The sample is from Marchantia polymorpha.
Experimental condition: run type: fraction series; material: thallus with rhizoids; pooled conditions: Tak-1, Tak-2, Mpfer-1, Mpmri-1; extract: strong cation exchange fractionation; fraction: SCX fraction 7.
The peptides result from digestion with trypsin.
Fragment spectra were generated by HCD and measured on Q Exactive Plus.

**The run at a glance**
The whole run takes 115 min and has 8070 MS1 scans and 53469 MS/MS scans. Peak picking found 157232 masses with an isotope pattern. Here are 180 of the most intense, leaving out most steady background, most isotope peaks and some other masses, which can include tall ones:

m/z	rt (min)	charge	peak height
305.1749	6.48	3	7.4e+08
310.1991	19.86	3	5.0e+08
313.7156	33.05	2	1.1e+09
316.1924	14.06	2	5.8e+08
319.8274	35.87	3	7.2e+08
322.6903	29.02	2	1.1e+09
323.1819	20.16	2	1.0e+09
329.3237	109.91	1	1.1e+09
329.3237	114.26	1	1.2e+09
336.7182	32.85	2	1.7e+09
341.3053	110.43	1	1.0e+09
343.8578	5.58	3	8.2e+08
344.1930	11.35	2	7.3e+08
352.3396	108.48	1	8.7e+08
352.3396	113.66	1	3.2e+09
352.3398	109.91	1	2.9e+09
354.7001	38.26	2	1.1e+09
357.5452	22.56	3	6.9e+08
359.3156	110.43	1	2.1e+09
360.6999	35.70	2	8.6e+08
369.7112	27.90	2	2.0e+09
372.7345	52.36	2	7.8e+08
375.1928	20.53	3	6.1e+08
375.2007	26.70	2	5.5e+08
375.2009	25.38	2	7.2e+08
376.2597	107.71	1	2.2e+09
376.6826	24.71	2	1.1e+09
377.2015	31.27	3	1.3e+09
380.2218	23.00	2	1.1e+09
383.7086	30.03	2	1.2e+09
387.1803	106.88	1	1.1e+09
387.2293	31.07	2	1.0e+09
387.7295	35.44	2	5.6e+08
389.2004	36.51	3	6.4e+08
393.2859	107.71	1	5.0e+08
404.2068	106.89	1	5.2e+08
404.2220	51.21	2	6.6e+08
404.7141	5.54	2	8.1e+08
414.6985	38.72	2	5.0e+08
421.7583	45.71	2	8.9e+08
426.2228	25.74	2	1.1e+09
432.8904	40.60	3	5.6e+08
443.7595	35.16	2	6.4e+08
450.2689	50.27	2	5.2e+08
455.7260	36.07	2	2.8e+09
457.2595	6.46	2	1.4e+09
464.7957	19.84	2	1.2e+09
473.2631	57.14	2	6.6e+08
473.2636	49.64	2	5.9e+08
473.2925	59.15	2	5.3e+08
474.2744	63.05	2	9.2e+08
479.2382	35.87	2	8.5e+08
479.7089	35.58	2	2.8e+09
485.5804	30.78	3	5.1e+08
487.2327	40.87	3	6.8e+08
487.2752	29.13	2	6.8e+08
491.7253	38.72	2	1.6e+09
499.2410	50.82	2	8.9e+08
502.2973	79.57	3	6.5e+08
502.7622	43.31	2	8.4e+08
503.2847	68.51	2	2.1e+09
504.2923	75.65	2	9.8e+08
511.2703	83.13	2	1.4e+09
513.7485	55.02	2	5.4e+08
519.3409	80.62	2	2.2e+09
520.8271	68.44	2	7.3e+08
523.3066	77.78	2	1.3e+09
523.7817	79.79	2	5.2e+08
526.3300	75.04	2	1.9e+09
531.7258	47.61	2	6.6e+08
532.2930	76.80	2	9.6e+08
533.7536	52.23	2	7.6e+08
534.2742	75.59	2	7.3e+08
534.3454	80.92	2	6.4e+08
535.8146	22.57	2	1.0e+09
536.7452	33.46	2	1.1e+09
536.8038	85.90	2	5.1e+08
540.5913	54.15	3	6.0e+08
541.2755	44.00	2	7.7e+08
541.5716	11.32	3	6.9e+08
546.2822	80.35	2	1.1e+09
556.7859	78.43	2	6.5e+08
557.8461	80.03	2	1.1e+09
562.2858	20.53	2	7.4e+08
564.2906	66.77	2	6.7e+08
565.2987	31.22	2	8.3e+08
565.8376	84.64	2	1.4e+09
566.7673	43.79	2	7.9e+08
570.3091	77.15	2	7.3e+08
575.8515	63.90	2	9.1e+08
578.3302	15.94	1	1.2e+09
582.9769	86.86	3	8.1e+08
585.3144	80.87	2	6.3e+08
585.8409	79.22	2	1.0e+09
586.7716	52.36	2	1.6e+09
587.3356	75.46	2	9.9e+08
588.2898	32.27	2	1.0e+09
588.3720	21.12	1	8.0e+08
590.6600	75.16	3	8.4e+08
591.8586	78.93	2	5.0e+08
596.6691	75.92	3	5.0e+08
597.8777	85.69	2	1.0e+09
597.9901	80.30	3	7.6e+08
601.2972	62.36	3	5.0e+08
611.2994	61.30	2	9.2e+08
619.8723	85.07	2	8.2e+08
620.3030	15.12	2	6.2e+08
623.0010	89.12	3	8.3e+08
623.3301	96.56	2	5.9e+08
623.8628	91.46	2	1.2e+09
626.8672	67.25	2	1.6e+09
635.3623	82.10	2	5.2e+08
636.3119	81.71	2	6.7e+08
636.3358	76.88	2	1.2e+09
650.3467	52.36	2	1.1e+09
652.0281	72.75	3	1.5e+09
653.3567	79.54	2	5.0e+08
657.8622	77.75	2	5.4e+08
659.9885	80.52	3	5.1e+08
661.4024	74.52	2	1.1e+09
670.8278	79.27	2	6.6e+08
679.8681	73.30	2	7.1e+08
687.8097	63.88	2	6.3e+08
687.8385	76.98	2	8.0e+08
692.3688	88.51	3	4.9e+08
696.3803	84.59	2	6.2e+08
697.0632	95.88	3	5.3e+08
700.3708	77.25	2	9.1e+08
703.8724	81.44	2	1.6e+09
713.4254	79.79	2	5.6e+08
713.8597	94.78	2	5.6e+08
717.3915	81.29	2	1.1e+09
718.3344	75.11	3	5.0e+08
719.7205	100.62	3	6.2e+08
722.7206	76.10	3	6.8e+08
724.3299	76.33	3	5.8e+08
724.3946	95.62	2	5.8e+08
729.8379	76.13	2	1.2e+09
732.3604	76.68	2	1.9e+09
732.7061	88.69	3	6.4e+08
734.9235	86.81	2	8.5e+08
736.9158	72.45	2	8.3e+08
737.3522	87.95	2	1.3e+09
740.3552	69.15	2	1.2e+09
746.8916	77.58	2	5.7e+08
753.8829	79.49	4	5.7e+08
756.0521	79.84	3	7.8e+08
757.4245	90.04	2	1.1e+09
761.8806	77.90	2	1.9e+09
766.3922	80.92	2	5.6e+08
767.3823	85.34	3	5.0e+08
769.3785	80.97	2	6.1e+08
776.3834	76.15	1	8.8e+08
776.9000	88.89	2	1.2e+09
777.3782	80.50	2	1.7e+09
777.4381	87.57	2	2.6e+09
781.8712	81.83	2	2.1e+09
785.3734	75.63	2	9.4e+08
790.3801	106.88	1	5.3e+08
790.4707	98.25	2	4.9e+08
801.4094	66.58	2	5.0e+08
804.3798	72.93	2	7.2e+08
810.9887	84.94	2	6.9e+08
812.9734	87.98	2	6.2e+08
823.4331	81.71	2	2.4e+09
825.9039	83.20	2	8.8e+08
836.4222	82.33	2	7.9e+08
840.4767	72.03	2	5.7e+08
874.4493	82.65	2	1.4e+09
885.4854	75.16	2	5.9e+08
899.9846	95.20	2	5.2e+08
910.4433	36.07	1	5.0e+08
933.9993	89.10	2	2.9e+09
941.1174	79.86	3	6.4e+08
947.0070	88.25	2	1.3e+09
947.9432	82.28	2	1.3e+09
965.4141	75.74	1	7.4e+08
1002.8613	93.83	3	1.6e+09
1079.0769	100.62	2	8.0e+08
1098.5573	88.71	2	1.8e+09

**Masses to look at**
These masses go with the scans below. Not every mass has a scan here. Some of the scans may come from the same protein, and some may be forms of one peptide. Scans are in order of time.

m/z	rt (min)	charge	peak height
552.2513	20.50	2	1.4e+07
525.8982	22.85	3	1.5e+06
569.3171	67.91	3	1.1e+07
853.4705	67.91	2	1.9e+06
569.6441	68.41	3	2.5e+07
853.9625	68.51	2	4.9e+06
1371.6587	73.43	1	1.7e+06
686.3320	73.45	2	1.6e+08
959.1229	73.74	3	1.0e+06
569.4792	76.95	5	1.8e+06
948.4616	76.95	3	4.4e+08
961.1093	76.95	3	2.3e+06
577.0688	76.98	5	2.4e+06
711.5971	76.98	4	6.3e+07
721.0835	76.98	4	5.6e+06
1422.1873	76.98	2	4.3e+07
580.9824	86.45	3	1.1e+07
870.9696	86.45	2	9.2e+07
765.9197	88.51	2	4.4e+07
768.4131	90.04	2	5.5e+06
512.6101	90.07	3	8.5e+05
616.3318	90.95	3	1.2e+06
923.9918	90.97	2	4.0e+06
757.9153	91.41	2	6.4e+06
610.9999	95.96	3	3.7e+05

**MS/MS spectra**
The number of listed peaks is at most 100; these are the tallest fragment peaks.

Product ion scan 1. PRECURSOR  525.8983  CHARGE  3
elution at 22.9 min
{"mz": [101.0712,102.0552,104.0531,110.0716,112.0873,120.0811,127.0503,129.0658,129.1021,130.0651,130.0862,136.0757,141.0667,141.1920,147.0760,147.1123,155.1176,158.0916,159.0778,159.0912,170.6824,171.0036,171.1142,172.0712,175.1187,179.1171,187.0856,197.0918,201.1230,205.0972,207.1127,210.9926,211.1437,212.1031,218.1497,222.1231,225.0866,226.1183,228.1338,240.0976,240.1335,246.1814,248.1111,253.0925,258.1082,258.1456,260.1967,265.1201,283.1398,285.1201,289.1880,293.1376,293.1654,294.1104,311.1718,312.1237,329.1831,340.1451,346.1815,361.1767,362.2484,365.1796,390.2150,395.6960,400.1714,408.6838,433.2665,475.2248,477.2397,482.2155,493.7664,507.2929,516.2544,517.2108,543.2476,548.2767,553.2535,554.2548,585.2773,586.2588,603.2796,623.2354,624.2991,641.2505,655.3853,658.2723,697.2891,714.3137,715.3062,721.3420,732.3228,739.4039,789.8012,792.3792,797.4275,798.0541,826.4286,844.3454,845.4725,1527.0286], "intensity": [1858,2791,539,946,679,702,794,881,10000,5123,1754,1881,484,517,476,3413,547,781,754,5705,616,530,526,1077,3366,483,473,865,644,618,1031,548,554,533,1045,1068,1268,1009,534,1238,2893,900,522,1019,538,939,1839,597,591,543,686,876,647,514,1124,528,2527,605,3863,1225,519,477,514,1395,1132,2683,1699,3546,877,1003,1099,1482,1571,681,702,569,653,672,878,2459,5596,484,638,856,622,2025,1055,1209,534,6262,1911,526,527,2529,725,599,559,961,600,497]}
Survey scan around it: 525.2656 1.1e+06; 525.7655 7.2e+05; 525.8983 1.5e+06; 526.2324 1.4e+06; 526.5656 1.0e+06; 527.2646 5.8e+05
Peaks accounted for:
ion	m/z
y1 +R	175.1187
y3 +GN	346.1815
y4 +E	475.2248
y5 +Q	603.2796
y6 +E	732.3228
y8++ +DW	517.2108
b2 +GN	172.0712
b5 +KEN	543.2476
b6 +D	658.2723
b7 +W	844.3454
y1-NH3	158.0916
y5-H2O	585.2773
y5-NH3	586.2588
y5-H2O++	293.1376
y6-H2O	714.3137
y6-NH3	715.3062
b3-NH3	283.1398
b6-NH3	641.2505
imm. Q	101.0712
imm. E	102.0552
imm. R-NH3	112.0873
imm. W	159.0912
Plausible peptides:
#1 GNKENDWEQEGNR (firm)
Source protein: RRM domain-containing protein (AXG93_960s1100, A0A176VI03)

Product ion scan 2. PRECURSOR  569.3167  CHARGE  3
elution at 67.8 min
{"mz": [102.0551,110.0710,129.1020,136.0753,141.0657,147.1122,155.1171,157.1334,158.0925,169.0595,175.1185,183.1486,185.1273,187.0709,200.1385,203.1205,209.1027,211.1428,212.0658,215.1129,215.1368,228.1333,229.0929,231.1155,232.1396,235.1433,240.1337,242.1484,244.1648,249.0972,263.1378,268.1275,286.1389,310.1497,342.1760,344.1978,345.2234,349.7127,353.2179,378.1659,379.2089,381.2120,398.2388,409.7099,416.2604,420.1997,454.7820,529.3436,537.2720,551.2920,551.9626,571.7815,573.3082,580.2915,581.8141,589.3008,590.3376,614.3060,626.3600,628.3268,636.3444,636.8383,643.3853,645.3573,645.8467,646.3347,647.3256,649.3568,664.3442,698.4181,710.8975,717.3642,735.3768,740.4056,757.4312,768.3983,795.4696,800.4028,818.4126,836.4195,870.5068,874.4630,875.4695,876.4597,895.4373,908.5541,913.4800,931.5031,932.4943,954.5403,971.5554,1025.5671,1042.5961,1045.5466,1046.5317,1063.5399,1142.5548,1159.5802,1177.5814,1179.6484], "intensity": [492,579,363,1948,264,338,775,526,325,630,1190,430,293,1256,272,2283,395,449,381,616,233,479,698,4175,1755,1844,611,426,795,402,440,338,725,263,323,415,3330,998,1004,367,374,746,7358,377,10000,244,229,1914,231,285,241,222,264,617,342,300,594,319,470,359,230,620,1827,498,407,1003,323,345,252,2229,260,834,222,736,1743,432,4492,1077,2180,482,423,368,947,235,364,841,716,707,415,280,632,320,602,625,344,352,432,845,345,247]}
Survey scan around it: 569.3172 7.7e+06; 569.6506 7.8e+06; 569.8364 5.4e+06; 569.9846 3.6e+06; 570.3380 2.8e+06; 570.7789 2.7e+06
Peaks accounted for:
ion	m/z
y1 +R	175.1185
y2 +G	232.1396
y3 +I	345.2234
y4 +A	416.2604
y5 +L	529.3436
y6 +N	643.3853
y7 +N	757.4312
y8 +I	870.5068
y9 +T	971.5554
y10 +A	1042.5961
y11 +H	1179.6484
y11++	590.3376
y13++ +IQ	710.8975
b2 +EG	187.0709
b3 +V	286.1389
b6 +IQH	664.3442
b7 +A	735.3768
b8 +T	836.4195
b10 +IN	1063.5399
b11 +N	1177.5814
b11++	589.3008
b12++ +L	645.8467
y1-NH3	158.0925
y2-NH3	215.1129
y6-NH3	626.3600
y7-NH3	740.4056
y9-NH3	954.5403
y10-NH3	1025.5671
y11-NH3++	581.8141
y12-H2O++	645.3573
b2-H2O	169.0595
b3-H2O	268.1275
b4-H2O	381.2120
b6-H2O	646.3347
b7-H2O	717.3642
b8-H2O	818.4126
b8-H2O++	409.7099
b9-H2O	931.5031
b9-NH3	932.4943
b10-H2O	1045.5466
b10-NH3	1046.5317
b11-H2O	1159.5802
b11-H2O++	580.2915
b12-H2O++	636.8383
a1	102.0551
a6	636.3444
LA-CO internal	157.1334
LA internal	185.1273
IN-CO internal	200.1385
HA internal	209.1027
TI internal	215.1368
IN internal	228.1333
NN internal	229.0929
IQ internal	242.1484
HAT internal	310.1497
INN internal	342.1760
IQH internal	379.2089
GVIQ internal	398.2388
imm. H	110.0710
Plausible peptides:
#1 EGVIQHATINNLAIGR (firm)
Source protein: thioredoxin-dependent peroxiredoxin (AXG93_3822s1160, A0A176WJS1)

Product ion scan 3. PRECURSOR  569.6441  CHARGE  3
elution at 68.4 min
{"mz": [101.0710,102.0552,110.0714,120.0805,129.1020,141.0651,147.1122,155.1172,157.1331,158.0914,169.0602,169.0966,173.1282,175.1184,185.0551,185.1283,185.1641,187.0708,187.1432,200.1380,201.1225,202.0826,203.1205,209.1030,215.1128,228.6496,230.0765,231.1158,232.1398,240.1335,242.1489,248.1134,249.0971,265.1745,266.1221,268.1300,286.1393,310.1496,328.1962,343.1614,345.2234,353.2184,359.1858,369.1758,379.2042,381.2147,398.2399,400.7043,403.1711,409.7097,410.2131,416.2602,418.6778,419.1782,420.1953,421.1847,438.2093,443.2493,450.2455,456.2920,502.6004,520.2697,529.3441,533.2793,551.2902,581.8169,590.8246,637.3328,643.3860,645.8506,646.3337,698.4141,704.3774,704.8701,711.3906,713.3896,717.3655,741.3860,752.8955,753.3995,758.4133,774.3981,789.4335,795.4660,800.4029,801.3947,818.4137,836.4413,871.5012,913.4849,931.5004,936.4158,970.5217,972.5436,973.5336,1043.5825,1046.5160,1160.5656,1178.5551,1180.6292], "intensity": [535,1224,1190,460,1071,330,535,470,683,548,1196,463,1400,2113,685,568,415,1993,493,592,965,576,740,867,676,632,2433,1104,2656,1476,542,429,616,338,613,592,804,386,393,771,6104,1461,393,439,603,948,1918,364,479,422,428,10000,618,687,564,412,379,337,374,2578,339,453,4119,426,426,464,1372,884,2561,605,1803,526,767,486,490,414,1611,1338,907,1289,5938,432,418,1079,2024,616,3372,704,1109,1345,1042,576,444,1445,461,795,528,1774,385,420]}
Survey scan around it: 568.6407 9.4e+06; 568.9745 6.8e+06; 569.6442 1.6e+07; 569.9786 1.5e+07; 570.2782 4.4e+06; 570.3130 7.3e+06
Compared with scan 2, this peptide measures about 0.98 Da heavier. Shared peaks include that scan's b2, b3, y1, y2, y3, y4, y5 and y6. Moved by the same mass, divided by the ion's charge: that scan's b12++ to 646.3337, y7 to 758.4133, y8 to 871.5012, y9 to 972.5436, y10 to 1043.5825.
Peaks accounted for:
ion	m/z
y1 +R	175.1184
y2 +G	232.1398
y3 +I	345.2234
y4 +A	416.2602
y5 +L	529.3441
y5++	265.1745
y6 +N	643.3860
y7 +N(deam)	758.4133
y8 +I	871.5012
y9 +T	972.5436
y10 +A	1043.5825
y11 +H	1180.6292
y11++	590.8246
y13++ +IQ	711.3906
y15++ +GV	789.4335
b2 +EG	187.0708
b3 +V	286.1393
b12++	646.3337
y1-NH3	158.0914
y2-NH3	215.1128
y3-NH3	328.1962
y7-NH3	741.3860
y11-H2O++	581.8169
y12-H2O++	645.8506
b2-H2O	169.0602
b3-H2O	268.1300
b4-H2O	381.2147
b7-H2O	717.3655
b7-H2O++	359.1858
b8-H2O	818.4137
b8-H2O++	409.7097
b9-H2O	931.5004
b10-H2O	1046.5160
b11-H2O	1160.5656
b12-H2O++	637.3328
a1	102.0552
LA-CO internal	157.1331
LA internal	185.1283
N(deam)N-CO internal	202.0826
HA internal	209.1030
N(deam)N internal	230.0765
IQ internal	242.1489
QH internal	266.1221
HAT internal	310.1496
IN(deam)N internal	343.1614
GVIQ internal	398.2399
QHAT internal	438.2093
IQHA internal	450.2455
imm. Q	101.0710
imm. H	110.0714
b8-H2O++ isotope	410.2131
Plausible peptides:
#1 EGVIQHATIN(deam)NLAIGR (firm)
Source protein: thioredoxin-dependent peroxiredoxin (AXG93_3822s1160, A0A176WJS1)

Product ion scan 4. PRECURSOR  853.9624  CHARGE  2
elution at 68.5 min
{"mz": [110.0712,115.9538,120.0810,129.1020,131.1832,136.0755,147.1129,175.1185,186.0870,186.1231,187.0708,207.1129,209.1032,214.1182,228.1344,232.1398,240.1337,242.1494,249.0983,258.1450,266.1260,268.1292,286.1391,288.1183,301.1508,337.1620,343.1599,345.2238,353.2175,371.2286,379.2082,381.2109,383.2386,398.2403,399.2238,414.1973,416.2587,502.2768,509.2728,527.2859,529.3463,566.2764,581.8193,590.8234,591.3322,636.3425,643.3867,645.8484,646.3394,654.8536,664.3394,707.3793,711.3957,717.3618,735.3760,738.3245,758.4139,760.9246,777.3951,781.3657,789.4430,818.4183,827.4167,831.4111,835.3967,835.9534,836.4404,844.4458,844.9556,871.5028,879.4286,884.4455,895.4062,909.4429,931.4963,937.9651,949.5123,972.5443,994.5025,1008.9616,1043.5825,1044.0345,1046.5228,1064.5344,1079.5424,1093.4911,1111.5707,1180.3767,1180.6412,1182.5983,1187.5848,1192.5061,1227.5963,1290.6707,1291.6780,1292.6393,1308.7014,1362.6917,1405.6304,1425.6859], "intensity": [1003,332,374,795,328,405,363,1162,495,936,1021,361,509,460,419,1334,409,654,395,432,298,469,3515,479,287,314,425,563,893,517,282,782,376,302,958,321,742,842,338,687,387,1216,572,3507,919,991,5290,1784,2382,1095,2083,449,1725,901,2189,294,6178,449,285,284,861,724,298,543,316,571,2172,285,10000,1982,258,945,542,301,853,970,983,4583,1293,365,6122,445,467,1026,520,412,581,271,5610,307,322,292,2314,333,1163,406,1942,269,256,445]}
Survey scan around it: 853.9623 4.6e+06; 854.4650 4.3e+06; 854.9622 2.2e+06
The same neutral mass as scan 3, in a different charge state and at about the same time. Recurring here: that scan's y7, y8, y9, y10, y11, y11++, y13++ and y15++.
Peaks accounted for:
ion	m/z
y1 +R	175.1185
y2 +G	232.1398
y3 +I	345.2238
y4 +A	416.2587
y5 +L	529.3463
y6 +N	643.3867
y7 +N(deam)	758.4139
y8 +I	871.5028
y9 +T	972.5443
y10 +A	1043.5825
y11 +H	1180.6412
y11++	590.8234
y12 +Q	1308.7014
y12++	654.8536
y13++ +I	711.3957
y14++ +V	760.9246
y15++ +G	789.4430
b2 +EG	187.0708
b3 +V	286.1391
b4 +I	399.2238
b5 +Q	527.2859
b6 +H	664.3394
b7 +A	735.3760
b9 +TI	949.5123
b10 +N(deam)	1064.5344
b12++ +NL	646.3394
b13 +A	1362.6917
y11-H2O++	581.8193
y12-H2O++	645.8484
b3-H2O	268.1292
b4-H2O	381.2109
b5-H2O	509.2728
b7-H2O	717.3618
b8-H2O	818.4183
b9-H2O	931.4963
b10-H2O	1046.5228
a3	258.1450
a4	371.2286
a6	636.3425
a7	707.3793
parent-H2O++	844.9556
HA internal	209.1032
NL internal	228.1344
IQ internal	242.1494
QH internal	266.1260
QHA internal	337.1620
IN(deam)N internal	343.1599
IQH internal	379.2082
GVIQ internal	398.2403
N(deam)NLA internal	414.1973
imm. H	110.0712
Plausible peptides:
#1 EGVIQHATIN(deam)NLAIGR (firm)
Source protein: thioredoxin-dependent peroxiredoxin (AXG93_3822s1160, A0A176WJS1)

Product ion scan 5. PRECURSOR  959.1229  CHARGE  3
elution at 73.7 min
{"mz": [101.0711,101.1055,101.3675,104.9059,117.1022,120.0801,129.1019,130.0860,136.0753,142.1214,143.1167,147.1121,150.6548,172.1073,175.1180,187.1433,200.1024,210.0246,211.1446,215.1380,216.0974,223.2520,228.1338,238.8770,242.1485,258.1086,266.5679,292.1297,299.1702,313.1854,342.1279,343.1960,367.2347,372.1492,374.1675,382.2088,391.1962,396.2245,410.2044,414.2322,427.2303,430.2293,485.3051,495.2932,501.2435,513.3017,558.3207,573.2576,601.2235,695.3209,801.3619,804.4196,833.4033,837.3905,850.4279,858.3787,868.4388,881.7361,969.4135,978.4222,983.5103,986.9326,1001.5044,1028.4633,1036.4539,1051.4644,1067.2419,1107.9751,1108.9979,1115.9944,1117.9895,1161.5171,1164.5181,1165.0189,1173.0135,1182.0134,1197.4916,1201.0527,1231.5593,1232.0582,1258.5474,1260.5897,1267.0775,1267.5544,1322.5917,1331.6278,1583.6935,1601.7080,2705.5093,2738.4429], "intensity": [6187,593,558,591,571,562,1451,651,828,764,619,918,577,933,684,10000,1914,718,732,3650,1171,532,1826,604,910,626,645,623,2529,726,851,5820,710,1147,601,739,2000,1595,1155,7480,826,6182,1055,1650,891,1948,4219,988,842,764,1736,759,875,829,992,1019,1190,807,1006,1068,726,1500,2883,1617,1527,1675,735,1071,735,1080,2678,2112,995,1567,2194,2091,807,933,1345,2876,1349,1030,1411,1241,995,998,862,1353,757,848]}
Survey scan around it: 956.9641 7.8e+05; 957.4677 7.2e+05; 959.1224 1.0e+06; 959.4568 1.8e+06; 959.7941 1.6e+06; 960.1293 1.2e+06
Peaks accounted for:
ion	m/z
y1 +K	147.1121
y4 +PGE	430.2293
y5 +K	558.3207
y7 +GW(diox)	833.4033
y9 +PA	1001.5044
y9++	501.2435
y10 +C(cam)	1161.5171
y11 +V	1260.5897
y12++ +E	695.3209
y14 +PD	1601.7080
y14++	801.3619
y15++ +N	858.3787
y17++ +QE	986.9326
y18++ +V	1036.4539
y19++ +Y	1117.9895
y20++ +Q	1182.0134
y21++ +V	1231.5593
y22++ +A	1267.0775
b2 +TL	215.1380
b3 +Q	343.1960
b4 +A	414.2322
b5 +V	513.3017
b7 +QY	804.4196
y1-H2O	129.1019
y1-NH3	130.0860
y14-H2O	1583.6935
y17-NH3++	978.4222
y19-H2O++	1108.9979
y20-H2O++	1173.0135
y22-NH3++	1258.5474
y23-NH3++	1322.5917
b4-H2O	396.2245
b5-H2O	495.2932
a2	187.1433
a5	485.3051
QA-CO internal	172.1073
QA internal	200.1024
VQ internal	228.1338
LQ internal	242.1485
QE internal	258.1086
QY internal	292.1297
QAV internal	299.1702
LQA internal	313.1854
PDE internal	342.1279
QEN internal	372.1492
VQY internal	391.1962
QAVQ internal	427.2303
PDEVC(cam) internal	601.2235
imm. Q	101.0711
imm. K	101.1055
imm. Y	136.0753
y21++ isotope	1232.0582
Plausible peptides:
#1 TLQAVQYVQENPDEVC(cam)PAGW(diox)KPGEK (good)
Source protein: thioredoxin-dependent peroxiredoxin (AXG93_3822s1160, A0A176WJS1)

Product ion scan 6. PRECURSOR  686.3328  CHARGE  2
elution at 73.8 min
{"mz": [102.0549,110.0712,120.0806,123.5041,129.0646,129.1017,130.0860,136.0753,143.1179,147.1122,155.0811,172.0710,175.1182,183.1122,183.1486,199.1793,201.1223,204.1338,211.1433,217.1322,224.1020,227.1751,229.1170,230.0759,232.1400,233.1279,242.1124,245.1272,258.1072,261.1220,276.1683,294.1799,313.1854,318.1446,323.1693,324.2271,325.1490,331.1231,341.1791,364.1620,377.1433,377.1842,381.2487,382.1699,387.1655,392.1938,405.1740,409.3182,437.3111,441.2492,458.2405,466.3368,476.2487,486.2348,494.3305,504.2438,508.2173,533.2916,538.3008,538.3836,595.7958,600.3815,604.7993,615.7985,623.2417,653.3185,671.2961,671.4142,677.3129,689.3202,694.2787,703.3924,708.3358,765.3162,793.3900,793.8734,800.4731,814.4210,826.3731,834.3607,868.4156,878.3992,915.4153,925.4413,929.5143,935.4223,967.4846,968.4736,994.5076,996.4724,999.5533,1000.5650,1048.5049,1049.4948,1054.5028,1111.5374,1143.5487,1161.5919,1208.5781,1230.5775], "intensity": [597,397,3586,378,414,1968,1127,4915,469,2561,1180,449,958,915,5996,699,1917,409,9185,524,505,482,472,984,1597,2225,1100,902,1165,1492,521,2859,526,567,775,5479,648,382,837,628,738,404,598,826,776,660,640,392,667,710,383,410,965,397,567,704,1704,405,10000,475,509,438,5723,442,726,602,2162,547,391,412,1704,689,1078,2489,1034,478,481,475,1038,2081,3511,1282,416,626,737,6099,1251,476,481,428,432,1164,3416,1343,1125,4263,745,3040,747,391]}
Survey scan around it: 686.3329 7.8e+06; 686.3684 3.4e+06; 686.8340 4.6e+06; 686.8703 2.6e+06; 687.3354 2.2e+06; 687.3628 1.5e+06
Peaks accounted for:
ion	m/z
y1 +K	147.1122
y2 +F	294.1799
y3 +F	441.2492
y4 +P	538.3008
y7 +SQD	868.4156
y8 +V	967.4846
y10 +GS	1111.5374
y11 +P	1208.5781
y11++	604.7993
b2 +YP	261.1220
b3 +G	318.1446
b4 +S	405.1740
b5 +V	504.2438
b8 +SQD	834.3607
y1-H2O	129.1017
y1-NH3	130.0860
y2-H2O	276.1683
y11-H2O++	595.7958
b4-H2O	387.1655
b5-H2O	486.2348
a2	233.1279
a5	476.2487
PGS-H2O internal	224.1020
PGS internal	242.1124
SQD internal	331.1231
PGSV internal	341.1791
PFF internal	392.1938
imm. F	120.0806
imm. Y	136.0753
Plausible peptides:
#1 YPGSVSQDPFFK (firm)
Source protein: Chlorophyll a-b binding protein, chloroplastic (AXG93_1440s1100, A0A176W1W6)

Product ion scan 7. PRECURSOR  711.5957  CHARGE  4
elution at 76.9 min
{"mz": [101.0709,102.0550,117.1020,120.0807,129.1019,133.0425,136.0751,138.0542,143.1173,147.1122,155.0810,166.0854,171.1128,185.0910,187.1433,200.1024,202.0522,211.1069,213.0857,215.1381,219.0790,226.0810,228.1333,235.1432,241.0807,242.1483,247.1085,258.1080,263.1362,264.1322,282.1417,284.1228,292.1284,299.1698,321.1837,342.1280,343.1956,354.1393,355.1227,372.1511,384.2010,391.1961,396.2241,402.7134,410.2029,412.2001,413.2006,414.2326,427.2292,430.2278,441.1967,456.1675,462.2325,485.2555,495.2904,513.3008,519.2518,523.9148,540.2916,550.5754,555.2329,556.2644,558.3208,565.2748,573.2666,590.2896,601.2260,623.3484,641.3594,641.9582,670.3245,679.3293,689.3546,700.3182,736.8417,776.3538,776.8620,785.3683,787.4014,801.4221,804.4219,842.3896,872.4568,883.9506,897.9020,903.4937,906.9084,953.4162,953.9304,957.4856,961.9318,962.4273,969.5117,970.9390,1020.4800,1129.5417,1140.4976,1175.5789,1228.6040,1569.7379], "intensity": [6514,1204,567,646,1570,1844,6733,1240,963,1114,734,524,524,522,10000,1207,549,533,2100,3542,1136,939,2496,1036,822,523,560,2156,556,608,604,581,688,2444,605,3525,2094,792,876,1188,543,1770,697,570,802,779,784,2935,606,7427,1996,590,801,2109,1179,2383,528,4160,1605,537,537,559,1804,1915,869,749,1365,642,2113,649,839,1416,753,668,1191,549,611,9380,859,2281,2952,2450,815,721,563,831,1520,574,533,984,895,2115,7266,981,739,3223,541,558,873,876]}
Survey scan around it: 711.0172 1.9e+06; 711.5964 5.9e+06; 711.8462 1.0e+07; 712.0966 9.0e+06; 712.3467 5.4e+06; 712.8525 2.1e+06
Against scan 5, this peptide measures about 31.99 Da lighter. The peaks in common include that scan's b2, b3, b4, b5, b7, y1, y4 and y5. Shifted by that mass, divided by the ion's charge: that scan's y7 to 801.4221, y9 to 969.5117, y9++ to 485.2555, y10 to 1129.5417, y11 to 1228.6040.
Peaks accounted for:
ion	m/z
y1 +K	147.1122
y4 +PGE	430.2278
y5 +K	558.3208
y7 +GW	801.4221
y8 +A	872.4568
y9 +P	969.5117
y9++	485.2555
y10 +C(cam)	1129.5417
y10++	565.2748
y11 +V	1228.6040
y12++ +E	679.3293
y13++ +D	736.8417
y14 +P	1569.7379
y14++	785.3683
y14+++	523.9148
y15++ +N	842.3896
y16++ +E	906.9084
y17++ +Q	970.9390
y18++ +V	1020.4800
b2 +TL	215.1381
b3 +Q	343.1956
b4 +A	414.2326
b5 +V	513.3008
b6 +Q	641.3594
b7 +Y	804.4219
b8 +V	903.4937
y1-H2O	129.1019
y4-NH3	413.2006
y10-H2O++	556.2644
y12-H2O++	670.3245
y14-NH3++	776.8620
y16-H2O++	897.9020
y17-H2O++	961.9318
y17-NH3++	962.4273
b4-H2O	396.2241
b5-H2O	495.2904
b6-H2O	623.3484
b7-NH3	787.4014
a2	187.1433
AV-CO internal	143.1173
PG internal	155.0810
AV internal	171.1128
PD-CO internal	185.0910
QA internal	200.1024
PD internal	213.0857
VQ internal	228.1333
YV-CO internal	235.1432
LQ internal	242.1483
QE internal	258.1080
YV internal	263.1362
QY-CO internal	264.1322
PGE internal	284.1228
QY internal	292.1284
QAV internal	299.1698
PDE internal	342.1280
QEN-H2O internal	354.1393
QEN internal	372.1511
VQY internal	391.1961
QAVQ internal	427.2292
PDEV internal	441.1967
ENPD internal	456.1675
AVQY internal	462.2325
QYVQ internal	519.2518
PAGWK internal	540.2916
PDEVC(cam) internal	601.2260
imm. Q	101.0709
imm. E	102.0550
imm. C(cam)	133.0425
imm. Y	136.0751
Plausible peptides:
#1 TLQAVQYVQENPDEVC(cam)PAGWKPGEK (firm)
Source protein: thioredoxin-dependent peroxiredoxin (AXG93_3822s1160, A0A176WJS1)

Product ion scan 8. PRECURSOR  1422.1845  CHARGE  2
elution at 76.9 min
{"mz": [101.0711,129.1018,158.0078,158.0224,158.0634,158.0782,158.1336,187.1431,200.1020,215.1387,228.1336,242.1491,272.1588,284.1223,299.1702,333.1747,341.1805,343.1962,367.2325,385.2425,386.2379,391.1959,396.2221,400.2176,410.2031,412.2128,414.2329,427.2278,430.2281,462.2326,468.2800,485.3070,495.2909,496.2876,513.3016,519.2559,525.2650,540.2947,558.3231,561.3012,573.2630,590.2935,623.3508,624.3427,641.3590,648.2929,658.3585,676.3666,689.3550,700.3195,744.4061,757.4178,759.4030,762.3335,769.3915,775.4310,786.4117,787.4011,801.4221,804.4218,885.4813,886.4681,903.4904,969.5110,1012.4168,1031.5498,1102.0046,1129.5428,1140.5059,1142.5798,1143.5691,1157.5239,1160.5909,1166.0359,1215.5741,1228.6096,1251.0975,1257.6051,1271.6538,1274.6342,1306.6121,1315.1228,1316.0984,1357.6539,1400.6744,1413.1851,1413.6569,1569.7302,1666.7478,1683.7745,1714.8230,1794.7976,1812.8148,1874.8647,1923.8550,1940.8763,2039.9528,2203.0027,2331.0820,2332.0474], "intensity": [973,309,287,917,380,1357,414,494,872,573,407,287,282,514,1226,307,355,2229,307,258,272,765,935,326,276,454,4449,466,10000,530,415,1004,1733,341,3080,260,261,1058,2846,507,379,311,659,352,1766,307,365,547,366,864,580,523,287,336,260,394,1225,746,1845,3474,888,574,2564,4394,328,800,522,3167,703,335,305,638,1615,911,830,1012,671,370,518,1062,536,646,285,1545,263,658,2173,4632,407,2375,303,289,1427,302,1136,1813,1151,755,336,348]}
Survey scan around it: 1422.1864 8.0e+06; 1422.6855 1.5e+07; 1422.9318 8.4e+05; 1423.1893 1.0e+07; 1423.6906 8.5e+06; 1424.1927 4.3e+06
Same neutral mass as scan 7, at another charge and at about the same time. Recurring here: scan 7's b8, y4, y5, y7, y9, y10, y11 and y14.
Peaks accounted for:
ion	m/z
y3 +GEK	333.1747
y4 +P	430.2281
y5 +K	558.3231
y6 +W	744.4061
y7 +G	801.4221
y9 +PA	969.5110
y10 +C(cam)	1129.5428
y11 +V	1228.6096
y12 +E	1357.6539
y14 +PD	1569.7302
y15 +N	1683.7745
y16 +E	1812.8148
y17 +Q	1940.8763
y18 +V	2039.9528
y19 +Y	2203.0027
y19++	1102.0046
y20 +Q	2331.0820
y20++	1166.0359
y21++ +V	1215.5741
y22++ +A	1251.0975
y23++ +Q	1315.1228
b2 +TL	215.1387
b3 +Q	343.1962
b4 +A	414.2329
b5 +V	513.3016
b6 +Q	641.3590
b7 +Y	804.4218
b8 +V	903.4904
b9 +Q	1031.5498
b10 +E	1160.5909
b11 +N	1274.6342
b15	1714.8230
b16 +C(cam)	1874.8647
y1-H2O	129.1018
y15-NH3	1666.7478
y16-H2O	1794.7976
y17-NH3	1923.8550
y20-NH3++	1157.5239
y23-NH3++	1306.6121
b4-H2O	396.2221
b5-H2O	495.2909
b6-H2O	623.3508
b7-H2O	786.4117
b7-NH3	787.4011
b8-H2O	885.4813
b8-NH3	886.4681
b10-H2O	1142.5798
b10-NH3	1143.5691
b11-NH3	1257.6051
a2	187.1431
a4	386.2379
a5	485.3070
parent-H2O++	1413.1851
parent-NH3++	1413.6569
QA internal	200.1020
VQ internal	228.1336
LQ internal	242.1491
PGE internal	284.1223
QAV internal	299.1702
VQY internal	391.1959
QAVQ internal	427.2278
AVQY internal	462.2326
QYVQ internal	519.2559
PAGWK internal	540.2947
imm. Q	101.0711
Plausible peptides:
#1 TLQAVQYVQENPDEVC(cam)PAGWKPGEK (firm)
Source protein: thioredoxin-dependent peroxiredoxin (AXG93_3822s1160, A0A176WJS1)

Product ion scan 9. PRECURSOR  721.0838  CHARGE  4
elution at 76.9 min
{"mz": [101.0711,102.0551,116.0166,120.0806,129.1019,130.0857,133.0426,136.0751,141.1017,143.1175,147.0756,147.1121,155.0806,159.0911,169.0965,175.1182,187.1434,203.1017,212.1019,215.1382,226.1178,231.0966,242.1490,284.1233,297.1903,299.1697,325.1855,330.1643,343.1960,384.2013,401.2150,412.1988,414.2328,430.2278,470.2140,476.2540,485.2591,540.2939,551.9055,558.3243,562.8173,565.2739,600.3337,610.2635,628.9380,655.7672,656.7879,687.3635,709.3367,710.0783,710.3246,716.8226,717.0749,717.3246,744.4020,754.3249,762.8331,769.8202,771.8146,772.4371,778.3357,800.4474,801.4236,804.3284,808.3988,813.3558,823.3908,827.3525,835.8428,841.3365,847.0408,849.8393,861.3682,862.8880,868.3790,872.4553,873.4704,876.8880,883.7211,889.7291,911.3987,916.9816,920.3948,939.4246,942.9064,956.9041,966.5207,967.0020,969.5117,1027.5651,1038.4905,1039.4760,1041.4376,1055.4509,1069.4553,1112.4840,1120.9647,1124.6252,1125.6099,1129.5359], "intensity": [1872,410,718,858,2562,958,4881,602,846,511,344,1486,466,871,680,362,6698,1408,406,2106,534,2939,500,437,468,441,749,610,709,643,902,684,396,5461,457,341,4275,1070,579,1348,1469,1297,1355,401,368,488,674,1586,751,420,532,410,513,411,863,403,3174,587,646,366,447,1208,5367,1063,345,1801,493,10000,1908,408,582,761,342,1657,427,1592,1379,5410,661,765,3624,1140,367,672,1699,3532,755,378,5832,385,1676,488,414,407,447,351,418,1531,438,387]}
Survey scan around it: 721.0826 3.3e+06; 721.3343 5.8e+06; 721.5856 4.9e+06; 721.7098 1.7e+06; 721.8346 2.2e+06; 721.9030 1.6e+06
Compared with scan 8, this peptide measures about 37.95 Da heavier. Shared peaks include that scan's b3, b4, y4, y5, y6, y7, y9 and y10.
Peaks accounted for:
ion	m/z
y1 +K	147.1121
y4 +PGE	430.2278
y5 +K	558.3243
y6 +W	744.4020
y7 +G	801.4236
y7++	401.2150
y8 +A	872.4553
y9 +P	969.5117
y9++	485.2591
y10 +C(cam)	1129.5359
y10++	565.2739
y22+++	847.0408
y23+++ +Q	889.7291
b2 +TL	215.1382
b3 +Q	343.1960
b4 +A	414.2328
y1-H2O	129.1019
y1-NH3	130.0857
y9-H2O++	476.2540
b3-H2O	325.1855
a2	187.1434
parent-NH3++++	716.8226
PAG internal	226.1178
PGE internal	284.1233
QAV internal	299.1697
PAGW internal	412.1988
PAGWK internal	540.2939
imm. Q	101.0711
imm. E	102.0551
imm. C(cam)	133.0426
imm. Y	136.0751
imm. W	159.0911
parent-NH3++++ isotope	717.0749
parent-NH3++++ 2nd isotope	717.3246
Plausible peptides:
#1 TLQAVQYVQENPDEVC(cam)PAGWKPGEK + a calcium ion in place of two protons (+37.947 Da) (site open) (good)
Source protein: thioredoxin-dependent peroxiredoxin (AXG93_3822s1160, A0A176WJS1)

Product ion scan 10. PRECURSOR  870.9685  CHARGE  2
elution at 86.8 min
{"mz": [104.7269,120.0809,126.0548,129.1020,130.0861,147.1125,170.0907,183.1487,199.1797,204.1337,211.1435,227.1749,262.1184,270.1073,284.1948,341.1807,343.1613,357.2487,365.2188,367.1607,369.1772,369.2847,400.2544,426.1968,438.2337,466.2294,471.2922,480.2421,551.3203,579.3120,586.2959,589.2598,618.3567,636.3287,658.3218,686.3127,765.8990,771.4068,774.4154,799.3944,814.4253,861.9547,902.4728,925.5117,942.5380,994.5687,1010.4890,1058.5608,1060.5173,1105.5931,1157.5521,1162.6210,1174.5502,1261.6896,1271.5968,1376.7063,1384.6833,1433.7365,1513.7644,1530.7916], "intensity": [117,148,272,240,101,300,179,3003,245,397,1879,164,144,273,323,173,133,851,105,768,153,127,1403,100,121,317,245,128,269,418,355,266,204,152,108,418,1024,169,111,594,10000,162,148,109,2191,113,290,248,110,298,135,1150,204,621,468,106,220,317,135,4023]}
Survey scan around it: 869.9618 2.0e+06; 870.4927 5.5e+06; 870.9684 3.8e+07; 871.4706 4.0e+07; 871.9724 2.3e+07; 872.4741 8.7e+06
Peaks accounted for:
ion	m/z
y1 +K	147.1125
y3 +PL	357.2487
y4 +N	471.2922
y5 +F	618.3567
y9	942.5380
y10 +Y	1105.5931
y11 +G	1162.6210
y12 +V	1261.6896
y13 +D	1376.7063
y14 +G	1433.7365
y15 +P	1530.7916
y15++	765.8990
y16++ +P	814.4253
b2 +LP	211.1435
b4 +PG	365.2188
b5 +D	480.2421
b6 +V	579.3120
b7 +G	636.3287
b8 +Y	799.3944
b11 +PGG	1010.4890
b14 +IFN	1384.6833
y1-H2O	129.1020
y1-NH3	130.0861
y9-NH3	925.5117
y15-NH3	1513.7644
a2	183.1487
a6	551.3203
parent-H2O++	861.9547
FN internal	262.1184
PGD internal	270.1073
PPGD internal	367.1607
PGDV internal	369.1772
PGDVG internal	426.1968
PPGDV internal	466.2294
PGGIFN internal	586.2959
PGDVGY internal	589.2598
imm. F	120.0809
Plausible peptides:
#1 LPPGDVGYPGGIFNPLK (firm)
Source protein: Chlorophyll a-b binding protein, chloroplastic (AXG93_1440s1100, A0A176W1W6)

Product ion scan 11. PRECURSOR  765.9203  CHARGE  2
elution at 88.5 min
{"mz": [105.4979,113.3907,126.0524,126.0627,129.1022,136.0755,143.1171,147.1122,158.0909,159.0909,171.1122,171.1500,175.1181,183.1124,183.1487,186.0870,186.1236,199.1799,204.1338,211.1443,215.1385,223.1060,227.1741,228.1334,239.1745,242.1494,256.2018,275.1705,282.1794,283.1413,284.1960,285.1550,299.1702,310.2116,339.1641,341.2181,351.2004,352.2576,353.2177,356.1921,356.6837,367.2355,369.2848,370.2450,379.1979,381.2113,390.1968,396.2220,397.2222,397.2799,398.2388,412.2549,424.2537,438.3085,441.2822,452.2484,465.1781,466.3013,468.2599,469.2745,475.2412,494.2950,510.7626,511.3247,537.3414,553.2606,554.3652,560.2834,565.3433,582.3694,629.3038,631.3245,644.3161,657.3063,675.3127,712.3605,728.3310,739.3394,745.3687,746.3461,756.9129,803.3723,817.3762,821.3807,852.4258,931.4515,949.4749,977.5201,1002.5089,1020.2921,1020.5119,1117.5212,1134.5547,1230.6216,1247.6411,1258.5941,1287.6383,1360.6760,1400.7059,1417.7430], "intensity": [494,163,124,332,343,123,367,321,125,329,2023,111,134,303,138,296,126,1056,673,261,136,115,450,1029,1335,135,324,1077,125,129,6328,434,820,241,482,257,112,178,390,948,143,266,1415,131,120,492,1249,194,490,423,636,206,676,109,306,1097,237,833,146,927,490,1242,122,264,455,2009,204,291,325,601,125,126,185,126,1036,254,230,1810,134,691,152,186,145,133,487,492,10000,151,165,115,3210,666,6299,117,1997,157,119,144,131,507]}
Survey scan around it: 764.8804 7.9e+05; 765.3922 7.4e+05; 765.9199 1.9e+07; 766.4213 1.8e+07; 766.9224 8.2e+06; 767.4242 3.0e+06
Peaks accounted for:
ion	m/z
y1 +K	147.1122
y2 +G	204.1338
y3 +A	275.1705
y4 +D	390.1968
y5 +Y	553.2606
y6 +W	739.3394
y7 +L	852.4258
y8 +P	949.4749
y8++	475.2412
y9 +A	1020.5119
y9++	510.7626
y10 +N	1134.5547
y11 +I	1247.6411
y13 +GL	1417.7430
b2 +IG	171.1122
b3 +L	284.1960
b4 +I	397.2799
b5 +N	511.3247
y1-H2O	129.1022
y2-H2O	186.1236
y9-H2O	1002.5089
y10-NH3	1117.5212
y11-NH3	1230.6216
y13-NH3	1400.7059
b5-NH3	494.2950
a2	143.1171
a3	256.2018
a4	369.2848
parent-H2O++	756.9129
NA-CO internal	158.0909
PL-CO internal	183.1487
NA internal	186.0870
LI-CO internal	199.1799
PL internal	211.1443
LI internal	227.1741
IN internal	228.1334
APL internal	282.1794
NAP internal	283.1413
INA internal	299.1702
LIN internal	341.2181
INAP internal	396.2220
PLW internal	397.2222
GLIN internal	398.2388
LINA internal	412.2549
WYD internal	465.1781
APLW internal	468.2599
PLWY internal	560.2834
PLWYD internal	675.3127
PLWYDA internal	746.3461
imm. Y	136.0755
imm. W	159.0909
Plausible peptides:
#1 IGLINAPLWYDAGK (firm)
Source protein: Chlorophyll a-b binding protein, chloroplastic (AXG93_1440s1100, A0A176W1W6)

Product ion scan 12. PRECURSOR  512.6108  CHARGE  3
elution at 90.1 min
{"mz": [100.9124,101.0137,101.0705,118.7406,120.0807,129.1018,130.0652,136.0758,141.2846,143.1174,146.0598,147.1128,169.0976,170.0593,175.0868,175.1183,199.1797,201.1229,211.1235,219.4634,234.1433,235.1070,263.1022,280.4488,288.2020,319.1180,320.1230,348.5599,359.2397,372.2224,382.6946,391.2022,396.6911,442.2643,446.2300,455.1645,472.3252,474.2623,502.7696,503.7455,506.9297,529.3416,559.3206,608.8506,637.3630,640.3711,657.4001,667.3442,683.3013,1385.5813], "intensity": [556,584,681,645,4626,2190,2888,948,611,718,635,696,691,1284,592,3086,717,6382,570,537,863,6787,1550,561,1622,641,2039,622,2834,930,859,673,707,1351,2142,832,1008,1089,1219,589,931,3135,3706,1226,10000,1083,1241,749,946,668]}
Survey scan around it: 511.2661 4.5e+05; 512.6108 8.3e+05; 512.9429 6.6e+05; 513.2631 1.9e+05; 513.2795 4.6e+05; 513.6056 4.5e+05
Peaks accounted for:
ion	m/z
y1 +R	175.1183
y2 +L	288.2020
y3 +A	359.2397
y4 +I	472.3252
y5 +G	529.3416
y6 +Q	657.4001
y8++ +PD(na)	446.2300
y9++ +I	502.7696
y10++ +L	559.3206
y11++ +V	608.8506
y12++ +G	637.3630
b2 +DF	263.1022
b3 +G	320.1230
y6-NH3	640.3711
a2	235.1070
parent-NH3+++	506.9297
imm. Q	101.0705
imm. F	120.0807
Plausible peptides:
#1 DFGVLIPDQGIALR with a sodium ion in place of a proton (+21.982 Da) (unlocalised) (good)
Source protein: thioredoxin-dependent peroxiredoxin (AXG93_3822s1160, A0A176WJS1)

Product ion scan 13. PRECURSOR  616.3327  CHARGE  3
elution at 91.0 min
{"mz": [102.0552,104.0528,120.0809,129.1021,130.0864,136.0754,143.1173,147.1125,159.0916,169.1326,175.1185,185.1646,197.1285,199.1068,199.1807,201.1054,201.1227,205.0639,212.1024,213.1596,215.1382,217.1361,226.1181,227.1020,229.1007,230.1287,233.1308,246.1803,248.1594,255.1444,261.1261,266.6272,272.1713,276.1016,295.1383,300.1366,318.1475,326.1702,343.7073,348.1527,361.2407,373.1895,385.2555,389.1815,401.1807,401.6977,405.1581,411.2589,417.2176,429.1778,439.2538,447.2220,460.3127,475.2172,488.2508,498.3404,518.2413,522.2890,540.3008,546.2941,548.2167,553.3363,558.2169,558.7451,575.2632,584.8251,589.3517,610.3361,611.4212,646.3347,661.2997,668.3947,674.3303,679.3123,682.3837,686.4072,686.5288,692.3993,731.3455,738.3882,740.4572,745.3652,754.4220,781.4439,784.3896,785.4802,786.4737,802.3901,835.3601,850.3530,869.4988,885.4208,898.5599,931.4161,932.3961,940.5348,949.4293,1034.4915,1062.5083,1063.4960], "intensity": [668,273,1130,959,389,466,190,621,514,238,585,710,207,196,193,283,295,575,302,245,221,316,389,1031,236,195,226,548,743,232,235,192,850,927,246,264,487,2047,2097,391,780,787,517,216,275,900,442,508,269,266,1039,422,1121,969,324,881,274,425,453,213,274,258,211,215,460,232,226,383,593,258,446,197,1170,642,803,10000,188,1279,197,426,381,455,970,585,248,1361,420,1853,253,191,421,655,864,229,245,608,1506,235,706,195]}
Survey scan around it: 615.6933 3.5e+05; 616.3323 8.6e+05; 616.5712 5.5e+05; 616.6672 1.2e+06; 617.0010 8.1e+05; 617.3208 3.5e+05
Peaks accounted for:
ion	m/z
y1 +K	147.1125
y2 +T	248.1594
y3 +L	361.2407
y4 +V	460.3127
y5 +E	589.3517
y6 +P	686.4072
y6++	343.7073
y7 +V	785.4802
y8 +L	898.5599
b3 +WAM(ox)	405.1581
b4 +L	518.2413
b5 +G	575.2632
b6 +V	674.3303
b7 +A	745.3652
b8 +G	802.3901
b9 +M(ox)	949.4293
b10 +L	1062.5083
y1-H2O	129.1021
y1-NH3	130.0864
y6-H2O	668.3947
b6-CH4SO	610.3361
b8-CH4SO	738.3882
b9-CH4SO	885.4208
b9-H2O	931.4161
a2	230.1287
a6	646.3347
VP-CO internal	169.1326
LV-CO internal	185.1646
VP internal	197.1285
PE-CO internal	199.1068
GM(ox) internal	205.0639
LV internal	213.1596
LT internal	215.1382
PE internal	227.1020
M(ox)L-CO internal	233.1308
M(ox)L internal	261.1261
AGM(ox) internal	276.1016
M(ox)LG internal	318.1475
VPE internal	326.1702
AM(ox)LG internal	389.1815
M(ox)LGV internal	417.2176
LVPE internal	439.2538
PEVLT internal	540.3008
imm. E	102.0552
imm. M	104.0528
imm. W	159.0916
Plausible peptides:
#1 WAM(ox)LGVAGM(ox)LVPEVLTK (firm)
Source protein: Chlorophyll a-b binding protein, chloroplastic (AXG93_1440s1100, A0A176W1W6)
Probably co-isolated: M(ox)YGPTIPMAEEILIPR/3 at m/z 616.32, with y1 175.1185, y2 272.1713, y3 385.2555, y4 498.3404, y5 611.4212, b6 679.3123

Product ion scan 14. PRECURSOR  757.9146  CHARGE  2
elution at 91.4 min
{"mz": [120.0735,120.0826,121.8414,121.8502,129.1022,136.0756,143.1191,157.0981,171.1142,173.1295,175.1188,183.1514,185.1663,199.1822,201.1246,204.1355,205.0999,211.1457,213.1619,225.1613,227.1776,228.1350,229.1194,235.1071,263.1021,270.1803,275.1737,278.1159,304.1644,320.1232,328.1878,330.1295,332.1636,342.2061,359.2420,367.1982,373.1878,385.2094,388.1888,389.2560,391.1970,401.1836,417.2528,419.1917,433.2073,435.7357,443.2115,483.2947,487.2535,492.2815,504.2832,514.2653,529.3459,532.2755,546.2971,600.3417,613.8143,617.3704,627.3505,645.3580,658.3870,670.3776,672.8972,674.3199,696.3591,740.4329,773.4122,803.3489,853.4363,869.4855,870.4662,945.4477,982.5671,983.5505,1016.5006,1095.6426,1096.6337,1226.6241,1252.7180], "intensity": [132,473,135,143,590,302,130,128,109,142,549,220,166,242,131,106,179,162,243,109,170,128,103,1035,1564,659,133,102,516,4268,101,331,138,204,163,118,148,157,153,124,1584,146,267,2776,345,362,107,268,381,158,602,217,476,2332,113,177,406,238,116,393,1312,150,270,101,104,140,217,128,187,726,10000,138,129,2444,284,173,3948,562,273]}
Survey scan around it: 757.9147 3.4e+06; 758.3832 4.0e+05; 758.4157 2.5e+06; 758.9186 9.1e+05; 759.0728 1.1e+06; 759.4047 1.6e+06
Compared with scan 12, the neutral mass is about 21.00 Da lighter. Recurring here: that scan's b2, b3, y1, y3 and y5. Moved by the same mass, divided by the ion's charge: that scan's y8++ to 435.7357, y9++ to 492.2815.
Peaks accounted for:
ion	m/z
y1 +R	175.1188
y3 +AL	359.2420
y5 +GI	529.3459
y6 +Q(deam)	658.3870
y7 +D	773.4122
y8 +P	870.4662
y8++	435.7357
y9 +I	983.5505
y9++	492.2815
y10 +L	1096.6337
y12 +GV	1252.7180
b2 +DF	263.1021
b3 +G	320.1232
b4 +V	419.1917
b5 +L	532.2755
b6 +I	645.3580
y8-NH3	853.4363
b4-H2O	401.1836
b5-H2O	514.2653
b6-H2O	627.3505
a2	235.1071
a4	391.1970
a5	504.2832
GV-CO internal	129.1022
GI-CO internal	143.1191
GV internal	157.0981
GI internal	171.1142
IP internal	211.1457
GVL internal	270.1803
FGV internal	304.1644
imm. F	120.0826
Plausible peptides:
#1 DFGVLIPDQ(deam)GIALR (firm)
Source protein: thioredoxin-dependent peroxiredoxin (AXG93_3822s1160, A0A176WJS1)

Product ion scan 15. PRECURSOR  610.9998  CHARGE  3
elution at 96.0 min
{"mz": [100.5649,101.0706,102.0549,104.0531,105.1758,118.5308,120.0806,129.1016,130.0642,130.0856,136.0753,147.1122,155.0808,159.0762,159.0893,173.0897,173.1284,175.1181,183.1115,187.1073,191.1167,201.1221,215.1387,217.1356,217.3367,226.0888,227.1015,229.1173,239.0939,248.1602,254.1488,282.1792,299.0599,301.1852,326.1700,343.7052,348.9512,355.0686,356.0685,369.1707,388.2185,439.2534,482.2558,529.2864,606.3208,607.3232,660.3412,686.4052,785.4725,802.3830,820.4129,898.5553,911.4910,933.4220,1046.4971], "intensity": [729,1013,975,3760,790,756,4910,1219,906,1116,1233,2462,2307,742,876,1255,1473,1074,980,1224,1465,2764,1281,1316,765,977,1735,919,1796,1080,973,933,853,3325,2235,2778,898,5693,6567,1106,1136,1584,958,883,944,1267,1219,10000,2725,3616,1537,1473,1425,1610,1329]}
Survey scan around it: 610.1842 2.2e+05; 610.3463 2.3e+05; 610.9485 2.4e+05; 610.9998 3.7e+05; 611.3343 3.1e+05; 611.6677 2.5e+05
Relative to scan 13, this peptide measures about 16.00 Da lighter. The peaks in common include scan 13's b8, y1, y2, y6, y6++, y7 and y8. Shifted by that mass: scan 13's b9 to 933.4220.
Peaks accounted for:
ion	m/z
y1 +K	147.1122
y2 +T	248.1602
y6	686.4052
y6++	343.7052
y7 +V	785.4725
y8 +L	898.5553
b8	802.3830
b9 +M	933.4220
y1-H2O	129.1016
y1-NH3	130.0856
VPE internal	326.1700
LVPE internal	439.2534
imm. E	102.0549
imm. M	104.0531
imm. W	159.0893
Plausible peptides:
#1 WAM(ox)LGVAGMLVPEVLTK (fair)
#2 WAMLGVAGM(ox)LVPEVLTK (speculative)
The site of the modification is ambiguous.
Source protein: Chlorophyll a-b binding protein, chloroplastic (AXG93_1440s1100, A0A176W1W6)

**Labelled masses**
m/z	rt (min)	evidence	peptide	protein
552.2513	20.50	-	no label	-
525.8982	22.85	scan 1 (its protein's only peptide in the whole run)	GNKENDWEQEGNR	RRM domain-containing protein (A0A176VI03) (rests on one peptide)
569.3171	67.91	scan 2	EGVIQHATINNLAIGR	thioredoxin-dependent peroxiredoxin (A0A176WJS1)
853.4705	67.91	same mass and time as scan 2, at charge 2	EGVIQHATINNLAIGR	thioredoxin-dependent peroxiredoxin (A0A176WJS1)
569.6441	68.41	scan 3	EGVIQHATIN(deam)NLAIGR	thioredoxin-dependent peroxiredoxin (A0A176WJS1)
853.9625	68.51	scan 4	EGVIQHATIN(deam)NLAIGR	thioredoxin-dependent peroxiredoxin (A0A176WJS1)
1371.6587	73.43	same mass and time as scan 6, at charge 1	YPGSVSQDPFFK	Chlorophyll a-b binding protein, chloroplastic (A0A176W1W6)
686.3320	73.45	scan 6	YPGSVSQDPFFK	Chlorophyll a-b binding protein, chloroplastic (A0A176W1W6)
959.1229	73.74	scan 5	TLQAVQYVQENPDEVC(cam)PAGW(diox)KPGEK	thioredoxin-dependent peroxiredoxin (A0A176WJS1)
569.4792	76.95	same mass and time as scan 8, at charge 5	TLQAVQYVQENPDEVC(cam)PAGWKPGEK	thioredoxin-dependent peroxiredoxin (A0A176WJS1)
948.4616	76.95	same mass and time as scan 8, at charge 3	TLQAVQYVQENPDEVC(cam)PAGWKPGEK	thioredoxin-dependent peroxiredoxin (A0A176WJS1)
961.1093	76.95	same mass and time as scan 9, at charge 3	TLQAVQYVQENPDEVC(cam)PAGWKPGEK plus a calcium ion in place of two protons (+37.947 Da), site not determined	thioredoxin-dependent peroxiredoxin (A0A176WJS1)
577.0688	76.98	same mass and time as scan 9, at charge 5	TLQAVQYVQENPDEVC(cam)PAGWKPGEK + a calcium ion in place of two protons (+37.947 Da) (site open)	thioredoxin-dependent peroxiredoxin (A0A176WJS1)
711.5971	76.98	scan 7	TLQAVQYVQENPDEVC(cam)PAGWKPGEK	thioredoxin-dependent peroxiredoxin (A0A176WJS1)
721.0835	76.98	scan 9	TLQAVQYVQENPDEVC(cam)PAGWKPGEK with a calcium ion in place of two protons (+37.947 Da) (unlocalised)	thioredoxin-dependent peroxiredoxin (A0A176WJS1)
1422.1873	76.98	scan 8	TLQAVQYVQENPDEVC(cam)PAGWKPGEK	thioredoxin-dependent peroxiredoxin (A0A176WJS1)
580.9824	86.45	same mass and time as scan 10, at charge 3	LPPGDVGYPGGIFNPLK	Chlorophyll a-b binding protein, chloroplastic (A0A176W1W6)
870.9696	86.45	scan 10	LPPGDVGYPGGIFNPLK	Chlorophyll a-b binding protein, chloroplastic (A0A176W1W6)
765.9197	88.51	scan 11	IGLINAPLWYDAGK	Chlorophyll a-b binding protein, chloroplastic (A0A176W1W6)
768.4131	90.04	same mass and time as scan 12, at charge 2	DFGVLIPDQGIALR plus a sodium ion in place of a proton (+21.982 Da), site not determined	thioredoxin-dependent peroxiredoxin (A0A176WJS1)
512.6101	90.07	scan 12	DFGVLIPDQGIALR + a sodium ion in place of a proton (+21.982 Da) (site open)	thioredoxin-dependent peroxiredoxin (A0A176WJS1)
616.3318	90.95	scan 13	WAM(ox)LGVAGM(ox)LVPEVLTK	Chlorophyll a-b binding protein, chloroplastic (A0A176W1W6)
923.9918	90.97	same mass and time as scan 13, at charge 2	WAM(ox)LGVAGM(ox)LVPEVLTK	Chlorophyll a-b binding protein, chloroplastic (A0A176W1W6)
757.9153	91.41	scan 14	DFGVLIPDQ(deam)GIALR	thioredoxin-dependent peroxiredoxin (A0A176WJS1)
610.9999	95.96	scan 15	WAM(ox)LGVAGMLVPEVLTK (site uncertain)	Chlorophyll a-b binding protein, chloroplastic (A0A176W1W6)

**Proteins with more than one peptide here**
- Scans 2, 3, 4, 5, 7, 8, 9, 12 and 14: 3 peptides of thioredoxin-dependent peroxiredoxin (AXG93_3822s1160, A0A176WJS1). These scans cover residues 191-204, 212-227 and 235-259 of its 275 residues.
- Scans 6, 10, 11, 13 and 15: 4 peptides of Chlorophyll a-b binding protein, chloroplastic (AXG93_1440s1100, A0A176W1W6). These scans cover residues 99-129, 160-171 and 175-191 of its 249 residues.